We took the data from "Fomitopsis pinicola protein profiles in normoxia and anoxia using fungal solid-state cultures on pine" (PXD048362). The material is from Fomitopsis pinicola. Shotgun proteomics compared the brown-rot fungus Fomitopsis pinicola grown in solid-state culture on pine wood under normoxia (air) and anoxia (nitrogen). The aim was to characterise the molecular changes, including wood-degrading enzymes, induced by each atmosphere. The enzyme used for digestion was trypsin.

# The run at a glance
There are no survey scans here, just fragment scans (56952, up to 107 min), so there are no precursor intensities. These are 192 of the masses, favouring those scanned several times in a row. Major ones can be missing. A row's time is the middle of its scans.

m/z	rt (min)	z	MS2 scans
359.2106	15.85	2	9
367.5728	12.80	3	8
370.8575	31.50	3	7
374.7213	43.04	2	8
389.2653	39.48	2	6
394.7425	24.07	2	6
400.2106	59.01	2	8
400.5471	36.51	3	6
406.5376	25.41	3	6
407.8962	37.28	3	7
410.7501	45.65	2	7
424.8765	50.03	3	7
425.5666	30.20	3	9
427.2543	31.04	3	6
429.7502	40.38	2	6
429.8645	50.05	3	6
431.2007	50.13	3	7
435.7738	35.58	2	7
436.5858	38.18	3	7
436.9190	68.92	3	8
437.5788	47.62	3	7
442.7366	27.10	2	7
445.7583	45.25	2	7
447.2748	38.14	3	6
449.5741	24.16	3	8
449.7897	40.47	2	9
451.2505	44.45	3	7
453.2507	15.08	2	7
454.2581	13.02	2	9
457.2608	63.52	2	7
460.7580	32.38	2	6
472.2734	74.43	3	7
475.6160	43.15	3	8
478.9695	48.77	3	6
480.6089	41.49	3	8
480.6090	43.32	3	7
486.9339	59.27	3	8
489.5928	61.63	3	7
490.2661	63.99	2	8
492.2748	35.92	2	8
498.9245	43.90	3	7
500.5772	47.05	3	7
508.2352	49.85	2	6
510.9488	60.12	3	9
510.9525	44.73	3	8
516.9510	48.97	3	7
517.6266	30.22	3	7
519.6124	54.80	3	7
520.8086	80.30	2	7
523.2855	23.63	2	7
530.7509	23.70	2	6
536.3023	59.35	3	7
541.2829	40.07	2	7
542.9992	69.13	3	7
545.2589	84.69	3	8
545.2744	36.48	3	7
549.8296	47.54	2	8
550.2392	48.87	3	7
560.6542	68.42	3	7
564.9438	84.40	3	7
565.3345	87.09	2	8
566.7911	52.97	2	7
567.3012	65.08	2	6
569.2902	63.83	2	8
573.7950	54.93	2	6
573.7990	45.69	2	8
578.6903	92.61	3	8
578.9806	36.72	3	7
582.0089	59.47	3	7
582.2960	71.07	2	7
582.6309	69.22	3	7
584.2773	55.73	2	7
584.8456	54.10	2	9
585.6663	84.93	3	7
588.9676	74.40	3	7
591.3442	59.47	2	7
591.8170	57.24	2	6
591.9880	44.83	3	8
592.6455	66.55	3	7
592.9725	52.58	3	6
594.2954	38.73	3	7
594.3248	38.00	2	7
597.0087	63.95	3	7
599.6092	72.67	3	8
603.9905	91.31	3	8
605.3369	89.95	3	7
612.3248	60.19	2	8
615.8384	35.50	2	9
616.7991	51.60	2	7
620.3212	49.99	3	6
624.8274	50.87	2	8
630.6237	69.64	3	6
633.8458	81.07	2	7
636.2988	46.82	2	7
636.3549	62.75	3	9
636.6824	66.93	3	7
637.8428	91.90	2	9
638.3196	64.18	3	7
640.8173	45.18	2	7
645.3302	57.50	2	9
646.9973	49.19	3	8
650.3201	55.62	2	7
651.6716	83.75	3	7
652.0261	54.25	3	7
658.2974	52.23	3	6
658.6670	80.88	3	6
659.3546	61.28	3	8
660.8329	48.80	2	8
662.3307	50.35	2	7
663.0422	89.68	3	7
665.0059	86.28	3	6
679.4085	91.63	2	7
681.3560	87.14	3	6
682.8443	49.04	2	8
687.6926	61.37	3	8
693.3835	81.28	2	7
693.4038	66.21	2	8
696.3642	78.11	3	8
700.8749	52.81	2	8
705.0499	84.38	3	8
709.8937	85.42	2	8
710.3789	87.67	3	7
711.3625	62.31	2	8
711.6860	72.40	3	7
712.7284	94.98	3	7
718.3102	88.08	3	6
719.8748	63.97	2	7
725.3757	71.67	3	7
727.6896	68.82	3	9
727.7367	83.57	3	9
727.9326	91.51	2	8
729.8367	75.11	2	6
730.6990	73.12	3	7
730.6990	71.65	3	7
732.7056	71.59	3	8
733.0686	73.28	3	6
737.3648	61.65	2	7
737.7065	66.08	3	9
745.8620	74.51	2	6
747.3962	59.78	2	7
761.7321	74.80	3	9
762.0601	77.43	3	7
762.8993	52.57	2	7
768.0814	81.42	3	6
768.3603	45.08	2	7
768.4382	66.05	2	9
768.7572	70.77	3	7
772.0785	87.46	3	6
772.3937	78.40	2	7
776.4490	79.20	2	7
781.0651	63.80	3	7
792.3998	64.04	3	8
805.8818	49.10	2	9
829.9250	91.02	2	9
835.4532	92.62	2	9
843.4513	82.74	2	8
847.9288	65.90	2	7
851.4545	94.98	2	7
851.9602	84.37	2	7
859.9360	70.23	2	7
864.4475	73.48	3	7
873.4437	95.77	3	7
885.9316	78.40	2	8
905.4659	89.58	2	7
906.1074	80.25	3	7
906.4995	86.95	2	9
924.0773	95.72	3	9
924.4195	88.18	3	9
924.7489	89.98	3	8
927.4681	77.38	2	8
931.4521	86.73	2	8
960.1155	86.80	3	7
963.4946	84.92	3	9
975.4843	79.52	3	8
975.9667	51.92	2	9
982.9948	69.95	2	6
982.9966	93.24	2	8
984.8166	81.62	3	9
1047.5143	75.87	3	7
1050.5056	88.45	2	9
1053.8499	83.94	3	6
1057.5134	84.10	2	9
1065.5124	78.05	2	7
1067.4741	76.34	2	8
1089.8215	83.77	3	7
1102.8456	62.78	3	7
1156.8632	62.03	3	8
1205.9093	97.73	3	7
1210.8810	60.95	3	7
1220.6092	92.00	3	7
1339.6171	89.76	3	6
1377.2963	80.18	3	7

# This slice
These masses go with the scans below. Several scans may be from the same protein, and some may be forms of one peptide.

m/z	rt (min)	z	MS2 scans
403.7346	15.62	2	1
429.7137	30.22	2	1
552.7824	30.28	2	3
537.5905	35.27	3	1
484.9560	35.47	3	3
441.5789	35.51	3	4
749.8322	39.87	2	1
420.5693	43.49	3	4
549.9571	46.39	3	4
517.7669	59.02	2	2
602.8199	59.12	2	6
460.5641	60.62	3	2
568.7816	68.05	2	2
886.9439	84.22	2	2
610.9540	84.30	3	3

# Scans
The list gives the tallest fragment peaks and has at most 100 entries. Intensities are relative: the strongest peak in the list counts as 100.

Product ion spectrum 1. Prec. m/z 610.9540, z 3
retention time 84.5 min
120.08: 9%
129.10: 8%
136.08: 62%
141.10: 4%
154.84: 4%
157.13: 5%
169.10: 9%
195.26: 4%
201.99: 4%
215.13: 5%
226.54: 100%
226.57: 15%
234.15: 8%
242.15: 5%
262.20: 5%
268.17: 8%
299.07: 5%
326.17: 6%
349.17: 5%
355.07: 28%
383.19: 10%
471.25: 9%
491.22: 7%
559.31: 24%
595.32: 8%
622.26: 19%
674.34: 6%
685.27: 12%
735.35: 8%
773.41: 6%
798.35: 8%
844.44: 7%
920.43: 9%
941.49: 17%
Proposed sequence: C(+57.02)PPSDQLLNALMDNSR, probability 90%
From: Uncharacterized protein (FOMPIDRAFT_161733, S8FP49, Fomitopsis schrenkii)
Peak identities: {"y(4)": 491.22, "y(5)": 622.26, "b(6)": 685.27, "y(6)": 735.35, "b(7)": 798.35, "y(8)": 920.43}

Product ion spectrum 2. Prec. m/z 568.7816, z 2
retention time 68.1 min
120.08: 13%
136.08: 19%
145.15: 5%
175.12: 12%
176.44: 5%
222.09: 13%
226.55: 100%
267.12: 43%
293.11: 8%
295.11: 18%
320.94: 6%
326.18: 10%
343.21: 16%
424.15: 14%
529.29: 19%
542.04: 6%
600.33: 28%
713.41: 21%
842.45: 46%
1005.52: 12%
Proposed sequence: MYELAWPAR, probability 99%
From: Uncharacterized protein (FOMPIDRAFT_161733, S8FP49, Fomitopsis schrenkii)
Peak identities: {"imm Y": 136.08, "y(1)": 175.12, "a(2)": 267.12, "int. YE": 293.11, "b(2)": 295.11, "y(3)-NH3": 326.18, "y(3)": 343.21, "b(3)": 424.15, "y(4)": 529.29, "y(5)": 600.33, "y(6)": 713.41, "y(7)": 842.45, "y(8)": 1005.52}

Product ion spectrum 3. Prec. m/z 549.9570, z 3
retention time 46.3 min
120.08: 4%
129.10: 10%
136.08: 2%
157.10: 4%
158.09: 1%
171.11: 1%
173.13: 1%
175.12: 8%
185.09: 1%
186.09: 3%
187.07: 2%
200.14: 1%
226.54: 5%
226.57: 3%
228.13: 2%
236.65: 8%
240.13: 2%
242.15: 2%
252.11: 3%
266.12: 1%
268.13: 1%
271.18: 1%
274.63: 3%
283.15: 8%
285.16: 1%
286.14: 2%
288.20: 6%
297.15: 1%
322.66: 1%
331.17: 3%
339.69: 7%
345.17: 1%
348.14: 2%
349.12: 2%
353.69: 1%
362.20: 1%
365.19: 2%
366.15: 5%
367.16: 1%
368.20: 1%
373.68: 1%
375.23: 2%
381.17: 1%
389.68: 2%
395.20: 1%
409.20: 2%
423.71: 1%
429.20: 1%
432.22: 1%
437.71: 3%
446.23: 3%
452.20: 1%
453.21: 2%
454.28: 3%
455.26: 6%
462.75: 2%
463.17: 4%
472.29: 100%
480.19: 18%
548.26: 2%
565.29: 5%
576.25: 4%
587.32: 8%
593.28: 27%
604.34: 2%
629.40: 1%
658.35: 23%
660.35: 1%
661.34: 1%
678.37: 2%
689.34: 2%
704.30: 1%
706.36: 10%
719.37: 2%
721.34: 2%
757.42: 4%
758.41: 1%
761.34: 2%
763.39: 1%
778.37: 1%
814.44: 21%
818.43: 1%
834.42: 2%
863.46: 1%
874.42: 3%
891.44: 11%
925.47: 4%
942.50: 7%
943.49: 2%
Proposed sequence: NNHNILQGVADPSLR, probability 99%
From: Uncharacterized protein (FOMPIDRAFT_161733, S8FP49, Fomitopsis schrenkii)
Peak identities: {"int. GV-CO": 129.10, "int. GV": 157.10, "y(1)-NH3": 158.09, "int. VA": 171.11, "y(1)": 175.12, "int. PS": 185.09, "int. QG": 186.09, "int. AD": 187.07, "y(4)-NH3++": 228.13, "y(4)++": 236.65, "int. LQ": 242.15, "int. NH": 252.11, "y(2)-NH3": 271.18, "y(5)-H2O++": 285.16, "int. VAD": 286.14, "y(2)": 288.20, "b(5)++": 297.15, "b(6)-NH3++": 345.17, "b(3)-H2O": 348.14, "b(3)-NH3": 349.12, "b(6)++": 353.69, "int. HNI": 365.19, "b(3)": 366.15, "y(3)": 375.23, "b(7)-NH3++": 409.20, "b(8)-NH3++": 437.71, "b(8)++": 446.23, "y(4)-H2O": 454.28, "y(4)-NH3": 455.26, "y(9)-H2O++": 462.75, "b(4)-NH3": 463.17, "y(4)": 472.29, "b(4)": 480.19, "a(5)": 565.29, "b(5)-NH3": 576.25, "y(5)": 587.32, "b(5)": 593.28, "y(6)": 658.35, "a(6)": 678.37, "b(6)-NH3": 689.34, "b(6)": 706.36, "y(7)": 757.42, "y(8)": 814.44, "b(7)": 834.42, "b(8)-NH3": 874.42, "b(8)": 891.44, "y(9)-NH3": 925.47, "y(9)": 942.50}

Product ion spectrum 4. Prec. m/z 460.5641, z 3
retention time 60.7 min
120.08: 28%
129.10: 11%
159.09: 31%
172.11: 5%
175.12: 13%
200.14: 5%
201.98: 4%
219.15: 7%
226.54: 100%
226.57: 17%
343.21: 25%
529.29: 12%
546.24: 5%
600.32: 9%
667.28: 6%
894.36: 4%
Compared with scan 2, this peptide measures about 243.12 Da heavier. The peaks in common include that scan's y(1), y(3), y(4) and y(5). Moved by the same mass: scan 2's b(3) to 667.28 (b(5) here).
Proposed sequence: DKMYELAWPAR, probability 99%
From: Uncharacterized protein (FOMPIDRAFT_161733, S8FP49, Fomitopsis schrenkii)
Peak identities: {"imm W": 159.09, "y(3)++": 172.11, "y(1)": 175.12, "y(3)": 343.21, "y(4)": 529.29, "y(5)": 600.32, "b(5)": 667.28}

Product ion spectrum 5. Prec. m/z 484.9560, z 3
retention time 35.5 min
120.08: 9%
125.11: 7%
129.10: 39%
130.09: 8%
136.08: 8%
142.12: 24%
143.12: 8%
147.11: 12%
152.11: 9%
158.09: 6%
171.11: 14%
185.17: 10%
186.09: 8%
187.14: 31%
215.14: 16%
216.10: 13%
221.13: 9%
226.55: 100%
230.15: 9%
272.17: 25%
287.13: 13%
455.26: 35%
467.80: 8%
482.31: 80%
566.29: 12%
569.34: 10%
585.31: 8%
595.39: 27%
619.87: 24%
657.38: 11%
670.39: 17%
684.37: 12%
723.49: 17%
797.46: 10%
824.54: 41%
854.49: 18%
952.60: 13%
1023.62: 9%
Proposed sequence: LTTNAQTKLPIPR, probability 99%
From: Uncharacterized protein (FOMPIDRAFT_161733, S8FP49, Fomitopsis schrenkii)
Peak identities: {"y(1)-NH3": 158.09, "int. NA": 186.09, "a(2)": 187.14, "b(2)": 215.14, "int. TN": 216.10, "int. TK": 230.15, "y(2)": 272.17, "int. TNA": 287.13, "y(8)-H2O++": 467.80, "y(4)": 482.31, "y(10)++": 569.34, "y(5)": 595.39, "y(11)++": 619.87, "y(12)++": 670.39, "y(6)": 723.49, "y(7)": 824.54, "y(8)": 952.60}

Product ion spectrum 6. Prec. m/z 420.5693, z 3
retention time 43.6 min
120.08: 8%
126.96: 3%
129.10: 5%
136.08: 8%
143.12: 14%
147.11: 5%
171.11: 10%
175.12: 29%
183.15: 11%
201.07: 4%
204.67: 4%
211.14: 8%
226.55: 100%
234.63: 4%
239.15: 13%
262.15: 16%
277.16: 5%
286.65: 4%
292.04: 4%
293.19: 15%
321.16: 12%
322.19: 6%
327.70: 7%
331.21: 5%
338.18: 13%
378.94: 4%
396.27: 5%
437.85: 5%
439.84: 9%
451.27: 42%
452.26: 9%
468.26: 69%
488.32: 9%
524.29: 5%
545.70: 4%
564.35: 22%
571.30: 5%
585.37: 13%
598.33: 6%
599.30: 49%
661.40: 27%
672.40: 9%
Proposed sequence: VRPDMPIIYR, probability 99%
From: Uncharacterized protein (FOMPIDRAFT_161733, S8FP49, Fomitopsis schrenkii)
Peak identities: {"imm Y": 136.08, "y(1)": 175.12, "int. PI-CO": 183.15, "int. PI": 211.14, "b(4)++": 234.63, "b(2)-NH3": 239.15, "int. IY": 277.16, "y(2)-NH3": 321.16, "y(5)++": 331.21, "y(2)": 338.18, "y(3)": 451.27, "b(4)": 468.26, "y(4)": 564.35, "a(5)": 571.30, "b(5)": 599.30, "y(5)": 661.40}

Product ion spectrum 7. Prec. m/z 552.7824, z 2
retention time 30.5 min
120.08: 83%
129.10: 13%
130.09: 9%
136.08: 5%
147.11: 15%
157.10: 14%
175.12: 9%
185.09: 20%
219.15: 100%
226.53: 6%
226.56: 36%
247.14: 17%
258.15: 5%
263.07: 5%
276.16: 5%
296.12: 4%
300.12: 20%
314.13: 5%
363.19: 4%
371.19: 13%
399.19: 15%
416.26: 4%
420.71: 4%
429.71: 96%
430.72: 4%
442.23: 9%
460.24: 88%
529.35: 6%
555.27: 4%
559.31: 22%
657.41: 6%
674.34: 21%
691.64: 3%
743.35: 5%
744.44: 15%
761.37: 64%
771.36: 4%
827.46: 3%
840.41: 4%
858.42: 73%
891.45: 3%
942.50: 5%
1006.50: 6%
Proposed sequence: FVPSDVPSEK, probability 99%
From: Uncharacterized protein (FOMPIDRAFT_161733, S8FP49, Fomitopsis schrenkii)
Peak identities: {"imm F": 120.08, "y(1)-H2O": 129.10, "y(1)-NH3": 130.09, "y(1)": 147.11, "int. PS-CO": 157.10, "int. PS": 185.09, "a(2)": 219.15, "b(2)": 247.14, "y(2)-H2O": 258.15, "y(2)": 276.16, "int. PSD": 300.12, "int. PSE": 314.13, "y(3)": 363.19, "int. VPSD": 399.19, "y(8)-H2O++": 420.71, "y(8)++": 429.71, "y(4)-H2O": 442.23, "y(4)": 460.24, "y(5)": 559.31, "y(6)": 674.34, "y(7)-H2O": 743.35, "y(7)": 761.37, "y(8)-H2O": 840.41, "y(8)": 858.42}

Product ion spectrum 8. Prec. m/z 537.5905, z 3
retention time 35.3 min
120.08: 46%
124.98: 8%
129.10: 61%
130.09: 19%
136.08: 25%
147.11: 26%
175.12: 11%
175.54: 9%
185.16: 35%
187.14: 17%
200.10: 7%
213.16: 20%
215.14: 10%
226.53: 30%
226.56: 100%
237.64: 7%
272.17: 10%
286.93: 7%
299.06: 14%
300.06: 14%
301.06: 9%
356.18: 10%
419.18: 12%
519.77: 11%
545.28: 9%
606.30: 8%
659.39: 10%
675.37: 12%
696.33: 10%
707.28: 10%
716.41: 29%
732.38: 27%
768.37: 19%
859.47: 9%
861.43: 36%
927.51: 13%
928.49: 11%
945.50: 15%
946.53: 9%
Proposed sequence: KC(+57.02)IMYFGPNNNPR, probability 90%
From: Uncharacterized protein (FOMPIDRAFT_161733, S8FP49, Fomitopsis schrenkii)
Peak identities: {"imm F": 120.08, "imm Y": 136.08, "y(1)": 175.12, "y(2)": 272.17, "y(6)++": 356.18, "b(5)": 696.33, "y(7)": 768.37}

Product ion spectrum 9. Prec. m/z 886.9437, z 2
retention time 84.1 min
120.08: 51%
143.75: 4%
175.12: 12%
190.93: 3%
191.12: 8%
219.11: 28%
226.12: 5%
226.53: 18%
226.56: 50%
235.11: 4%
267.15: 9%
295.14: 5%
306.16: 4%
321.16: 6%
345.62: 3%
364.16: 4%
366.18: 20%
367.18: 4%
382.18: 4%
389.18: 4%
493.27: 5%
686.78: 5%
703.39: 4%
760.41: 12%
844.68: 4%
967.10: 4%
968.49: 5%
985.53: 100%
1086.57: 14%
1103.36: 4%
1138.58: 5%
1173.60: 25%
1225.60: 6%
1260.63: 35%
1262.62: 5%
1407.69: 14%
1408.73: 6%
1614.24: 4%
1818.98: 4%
Proposed sequence: FAFFSSTPQGGGVALMR, probability 99%
From: Uncharacterized protein (FOMPIDRAFT_161733, S8FP49, Fomitopsis schrenkii)
Peak identities: {"imm F": 120.08, "y(1)": 175.12, "a(2)": 191.12, "b(2)": 219.11, "int. PQ": 226.12, "int. FS": 235.11, "int. FF-CO": 267.15, "int. FF": 295.14, "y(2)": 306.16, "int. FFS-H2O": 364.16, "b(3)": 366.18, "int. FFS": 382.18, "y(10)++": 493.27, "y(7)": 703.39, "y(8)": 760.41, "y(10)-NH3": 968.49, "y(10)": 985.53, "y(11)": 1086.57, "y(12)": 1173.60, "y(13)": 1260.63, "y(14)": 1407.69}

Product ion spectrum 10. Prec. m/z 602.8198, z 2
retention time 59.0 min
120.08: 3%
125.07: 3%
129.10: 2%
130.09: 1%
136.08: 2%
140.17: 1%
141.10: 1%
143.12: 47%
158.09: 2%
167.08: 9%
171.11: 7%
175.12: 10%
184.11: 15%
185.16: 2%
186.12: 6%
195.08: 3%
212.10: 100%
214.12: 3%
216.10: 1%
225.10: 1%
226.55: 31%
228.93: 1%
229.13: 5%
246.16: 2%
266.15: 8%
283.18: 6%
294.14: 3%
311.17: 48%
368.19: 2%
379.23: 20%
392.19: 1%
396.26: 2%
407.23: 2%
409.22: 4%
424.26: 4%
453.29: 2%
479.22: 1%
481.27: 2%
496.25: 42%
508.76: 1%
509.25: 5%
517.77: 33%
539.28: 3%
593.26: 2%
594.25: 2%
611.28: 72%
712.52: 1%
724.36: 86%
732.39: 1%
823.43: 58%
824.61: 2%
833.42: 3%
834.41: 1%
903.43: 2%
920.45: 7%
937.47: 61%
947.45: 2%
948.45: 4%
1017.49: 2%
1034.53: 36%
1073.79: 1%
Proposed sequence: GIPNVIDSYAR, probability 99%
From: Uncharacterized protein (FOMPIDRAFT_161733, S8FP49, Fomitopsis schrenkii)
Peak identities: {"imm Y": 136.08, "a(2)": 143.12, "y(1)-NH3": 158.09, "b(2)": 171.11, "y(1)": 175.12, "int. PN-CO": 184.11, "int. NV-CO": 186.12, "int. PN": 212.10, "int. NV": 214.12, "y(2)-NH3": 229.13, "y(2)": 246.16, "int. PNV": 311.17, "y(3)-NH3": 392.19, "y(3)": 409.22, "int. IPNV": 424.26, "y(4)-NH3": 479.22, "y(4)": 496.25, "y(9)-H2O++": 508.76, "y(9)-NH3++": 509.25, "y(9)++": 517.77, "int. PNVID": 539.28, "y(5)-H2O": 593.26, "y(5)-NH3": 594.25, "y(5)": 611.28, "y(6)": 724.36, "y(7)": 823.43, "y(8)-NH3": 920.45, "y(8)": 937.47, "y(9)": 1034.53}

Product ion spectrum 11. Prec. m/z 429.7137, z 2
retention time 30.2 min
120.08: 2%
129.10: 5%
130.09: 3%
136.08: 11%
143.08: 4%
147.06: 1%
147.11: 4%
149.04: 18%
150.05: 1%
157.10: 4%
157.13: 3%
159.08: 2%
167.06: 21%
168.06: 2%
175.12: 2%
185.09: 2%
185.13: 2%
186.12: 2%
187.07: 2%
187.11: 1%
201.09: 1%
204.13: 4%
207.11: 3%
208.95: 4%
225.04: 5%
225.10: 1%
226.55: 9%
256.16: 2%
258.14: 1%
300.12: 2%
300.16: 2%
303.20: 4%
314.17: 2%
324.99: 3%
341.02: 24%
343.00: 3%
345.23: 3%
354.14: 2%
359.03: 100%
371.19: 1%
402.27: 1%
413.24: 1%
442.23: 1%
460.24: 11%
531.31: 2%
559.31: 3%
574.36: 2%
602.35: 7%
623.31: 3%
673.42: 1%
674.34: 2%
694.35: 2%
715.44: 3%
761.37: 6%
Relative to scan 7, the neutral mass is about 246.14 Da lighter. The peaks in common include that scan's y(1), y(4), y(5), y(6) and y(7).
Proposed sequence: PSDVPSEK, probability 90%
From: Uncharacterized protein (FOMPIDRAFT_161733, S8FP49, Fomitopsis schrenkii)
Peak identities: {"y(1)-H2O": 129.10, "y(1)-NH3": 130.09, "y(1)": 147.11, "a(2)": 157.10, "b(2)": 185.09, "y(2)-H2O": 258.14, "b(3)": 300.12, "y(4)-H2O": 442.23, "y(4)": 460.24, "y(5)": 559.31, "y(6)": 674.34, "y(7)": 761.37}

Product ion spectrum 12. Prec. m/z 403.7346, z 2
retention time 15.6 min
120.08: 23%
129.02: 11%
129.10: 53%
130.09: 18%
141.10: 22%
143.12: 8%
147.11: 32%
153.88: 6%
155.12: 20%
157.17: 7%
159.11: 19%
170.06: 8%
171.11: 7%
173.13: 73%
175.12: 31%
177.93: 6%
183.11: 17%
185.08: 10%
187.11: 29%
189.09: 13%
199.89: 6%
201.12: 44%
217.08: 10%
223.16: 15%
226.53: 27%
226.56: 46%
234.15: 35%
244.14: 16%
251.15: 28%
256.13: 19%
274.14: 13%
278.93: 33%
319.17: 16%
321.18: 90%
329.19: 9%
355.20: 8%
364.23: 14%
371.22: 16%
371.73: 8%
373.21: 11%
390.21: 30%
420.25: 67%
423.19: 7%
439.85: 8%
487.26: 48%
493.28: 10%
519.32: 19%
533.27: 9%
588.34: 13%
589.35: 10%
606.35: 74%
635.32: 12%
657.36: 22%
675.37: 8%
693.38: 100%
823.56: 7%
Proposed sequence: LSSVVSSK, probability 99%
From: Uncharacterized protein (FOMPIDRAFT_161733, S8FP49, Fomitopsis schrenkii)
Peak identities: {"y(1)-H2O": 129.10, "y(1)-NH3": 130.09, "y(1)": 147.11, "int. SV-CO": 159.11, "a(2)": 173.13, "b(2)-H2O": 183.11, "int. SV": 187.11, "b(2)": 201.12, "y(2)": 234.15, "y(3)": 321.18, "int. SSVV": 373.21, "y(4)": 420.25, "y(5)": 519.32, "y(6)-H2O": 588.34, "y(6)": 606.35, "y(7)-H2O": 675.37, "y(7)": 693.38}

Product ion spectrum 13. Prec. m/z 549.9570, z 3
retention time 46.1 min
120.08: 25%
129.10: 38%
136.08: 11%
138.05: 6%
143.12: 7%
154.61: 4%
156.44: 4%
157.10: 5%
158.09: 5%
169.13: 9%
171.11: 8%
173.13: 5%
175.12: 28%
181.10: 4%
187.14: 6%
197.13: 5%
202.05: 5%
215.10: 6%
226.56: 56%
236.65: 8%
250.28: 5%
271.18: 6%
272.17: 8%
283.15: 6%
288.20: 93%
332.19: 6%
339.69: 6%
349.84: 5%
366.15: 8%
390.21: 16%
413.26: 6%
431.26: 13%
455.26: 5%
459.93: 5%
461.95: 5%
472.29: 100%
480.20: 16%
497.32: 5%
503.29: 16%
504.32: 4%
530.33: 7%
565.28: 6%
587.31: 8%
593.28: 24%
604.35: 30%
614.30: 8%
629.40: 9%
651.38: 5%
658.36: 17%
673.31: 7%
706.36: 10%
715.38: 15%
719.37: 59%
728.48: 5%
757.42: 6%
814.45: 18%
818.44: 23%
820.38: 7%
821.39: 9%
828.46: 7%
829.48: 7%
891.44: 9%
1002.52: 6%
Same precursor as scan 3 and at about the same time. Shared peaks include that scan's y(1), y(2), y(4), y(4)++, y(5), y(6), y(7) and y(8).
Proposed sequence: NNHNILQGVADPSLR, probability 99%
From: Uncharacterized protein (FOMPIDRAFT_161733, S8FP49, Fomitopsis schrenkii)
Peak identities: {"int. GV-CO": 129.10, "int. VA-CO": 143.12, "int. GV": 157.10, "y(1)-NH3": 158.09, "int. VA": 171.11, "y(1)": 175.12, "y(4)++": 236.65, "y(2)-NH3": 271.18, "y(2)": 288.20, "b(3)": 366.15, "y(4)-NH3": 455.26, "y(4)": 472.29, "b(4)": 480.20, "a(5)": 565.28, "y(5)": 587.31, "b(5)": 593.28, "y(6)": 658.36, "b(6)": 706.36, "y(7)": 757.42, "y(8)": 814.45, "b(8)": 891.44}
Probable co-eluting peptide: AM(+15.99)KPTLGIVDTINTR, 3+, precursor 549.30. Ions: y(3) 390.21, y(4) 503.29, y(5) 604.35, b(7) 715.38, y(6) 719.37, y(7) 818.44, b(8) 828.46

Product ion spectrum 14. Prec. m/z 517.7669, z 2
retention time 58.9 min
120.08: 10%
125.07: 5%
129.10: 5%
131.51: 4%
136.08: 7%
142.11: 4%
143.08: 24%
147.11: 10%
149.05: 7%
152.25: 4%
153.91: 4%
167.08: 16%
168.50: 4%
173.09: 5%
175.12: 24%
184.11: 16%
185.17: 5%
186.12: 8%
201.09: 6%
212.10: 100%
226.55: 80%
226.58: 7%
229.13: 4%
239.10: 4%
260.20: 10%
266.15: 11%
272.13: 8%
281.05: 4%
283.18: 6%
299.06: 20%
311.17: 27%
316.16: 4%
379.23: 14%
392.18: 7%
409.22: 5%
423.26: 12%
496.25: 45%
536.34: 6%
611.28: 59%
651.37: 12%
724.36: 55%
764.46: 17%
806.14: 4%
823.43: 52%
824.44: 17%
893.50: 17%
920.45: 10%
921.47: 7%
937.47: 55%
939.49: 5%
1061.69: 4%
Against scan 10, this peptide measures about 170.11 Da lighter. Shared peaks include scan 10's y(1), y(3), y(4), y(5), y(6), y(7) and y(8).
Proposed sequence: PNVIDSYAR, probability 99%
From: Uncharacterized protein (FOMPIDRAFT_161733, S8FP49, Fomitopsis schrenkii)
Peak identities: {"imm Y": 136.08, "y(1)": 175.12, "a(2)": 184.11, "b(2)": 212.10, "y(2)-NH3": 229.13, "a(3)": 283.18, "b(3)": 311.17, "y(3)": 409.22, "y(4)": 496.25, "y(5)": 611.28, "y(6)": 724.36, "y(7)": 823.43, "y(8)-NH3": 920.45, "y(8)": 937.47}

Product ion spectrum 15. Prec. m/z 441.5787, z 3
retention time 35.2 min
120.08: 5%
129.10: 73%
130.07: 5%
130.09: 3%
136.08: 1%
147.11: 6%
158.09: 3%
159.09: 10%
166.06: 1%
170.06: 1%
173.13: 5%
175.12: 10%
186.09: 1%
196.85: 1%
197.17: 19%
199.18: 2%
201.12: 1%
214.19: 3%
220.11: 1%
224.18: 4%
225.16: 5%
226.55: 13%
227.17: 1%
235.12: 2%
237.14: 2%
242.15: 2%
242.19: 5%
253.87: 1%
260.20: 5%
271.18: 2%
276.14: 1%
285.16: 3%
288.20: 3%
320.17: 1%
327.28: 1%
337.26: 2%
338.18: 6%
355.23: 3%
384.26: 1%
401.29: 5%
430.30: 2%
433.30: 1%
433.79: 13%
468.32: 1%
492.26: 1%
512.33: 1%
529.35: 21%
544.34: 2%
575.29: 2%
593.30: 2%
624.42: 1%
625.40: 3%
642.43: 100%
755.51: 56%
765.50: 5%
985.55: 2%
Proposed sequence: TVHPGTWNAVIK, probability 90%
From: Uncharacterized protein (FOMPIDRAFT_161733, S8FP49, Fomitopsis schrenkii)
Peak identities: {"y(1)-H2O": 129.10, "y(1)-NH3": 130.09, "y(1)": 147.11, "imm W": 159.09, "a(2)": 173.13, "b(2)": 201.12, "y(2)-H2O": 242.19, "y(2)": 260.20, "b(3)-H2O": 320.17, "b(3)": 338.18, "y(4)": 430.30, "b(5)": 492.26, "y(5)": 544.34, "b(6)-H2O": 575.29, "b(6)": 593.30, "y(9)": 985.55}

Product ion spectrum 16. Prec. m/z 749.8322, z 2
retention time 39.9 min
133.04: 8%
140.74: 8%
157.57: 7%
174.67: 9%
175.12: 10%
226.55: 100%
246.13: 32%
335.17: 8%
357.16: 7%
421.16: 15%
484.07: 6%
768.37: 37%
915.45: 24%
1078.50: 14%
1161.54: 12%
Proposed sequence: C(+57.02)IM(+15.99)YFGPNNNPR, probability 90%
From: Uncharacterized protein (FOMPIDRAFT_161733, S8FP49, Fomitopsis schrenkii)
Peak identities: {"a(1)": 133.04, "y(1)": 175.12, "a(2)": 246.13, "b(3)-CH4SO": 357.16, "b(3)": 421.16, "y(7)": 768.37, "y(8)": 915.45, "y(9)": 1078.50, "y(10)-CH4SO": 1161.54}

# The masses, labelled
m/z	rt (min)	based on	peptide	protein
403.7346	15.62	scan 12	LSSVVSSK	Uncharacterized protein (S8FP49)
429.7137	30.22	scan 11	PSDVPSEK	Uncharacterized protein (S8FP49)
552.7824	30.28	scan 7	FVPSDVPSEK	Uncharacterized protein (S8FP49)
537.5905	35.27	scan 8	KC(+57.02)IMYFGPNNNPR	Uncharacterized protein (S8FP49)
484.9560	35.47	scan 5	LTTNAQTKLPIPR	Uncharacterized protein (S8FP49)
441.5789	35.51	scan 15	TVHPGTWNAVIK	Uncharacterized protein (S8FP49)
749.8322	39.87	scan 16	C(+57.02)IM(+15.99)YFGPNNNPR	Uncharacterized protein (S8FP49)
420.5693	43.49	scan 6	VRPDMPIIYR	Uncharacterized protein (S8FP49)
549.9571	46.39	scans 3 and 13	NNHNILQGVADPSLR	Uncharacterized protein (S8FP49)
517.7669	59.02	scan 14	PNVIDSYAR	Uncharacterized protein (S8FP49)
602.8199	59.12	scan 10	GIPNVIDSYAR	Uncharacterized protein (S8FP49)
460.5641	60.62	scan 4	DKMYELAWPAR	Uncharacterized protein (S8FP49)
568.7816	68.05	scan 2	MYELAWPAR	Uncharacterized protein (S8FP49)
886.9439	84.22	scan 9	FAFFSSTPQGGGVALMR	Uncharacterized protein (S8FP49)
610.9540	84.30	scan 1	C(+57.02)PPSDQLLNALMDNSR	Uncharacterized protein (S8FP49)

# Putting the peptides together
- Scans 1, 2, 3, 4, 5, 6, 7, 8, 9, 10, 11, 12, 13, 14, 15 and 16: 15 peptides of Uncharacterized protein (FOMPIDRAFT_161733, S8FP49, Fomitopsis schrenkii). These scans cover residues 19-26, 187-199, 211-223, 252-263, 275-291, 322-336, 388-397, 439-448, 485-495, 509-519 and 576-591 of its 732 residues.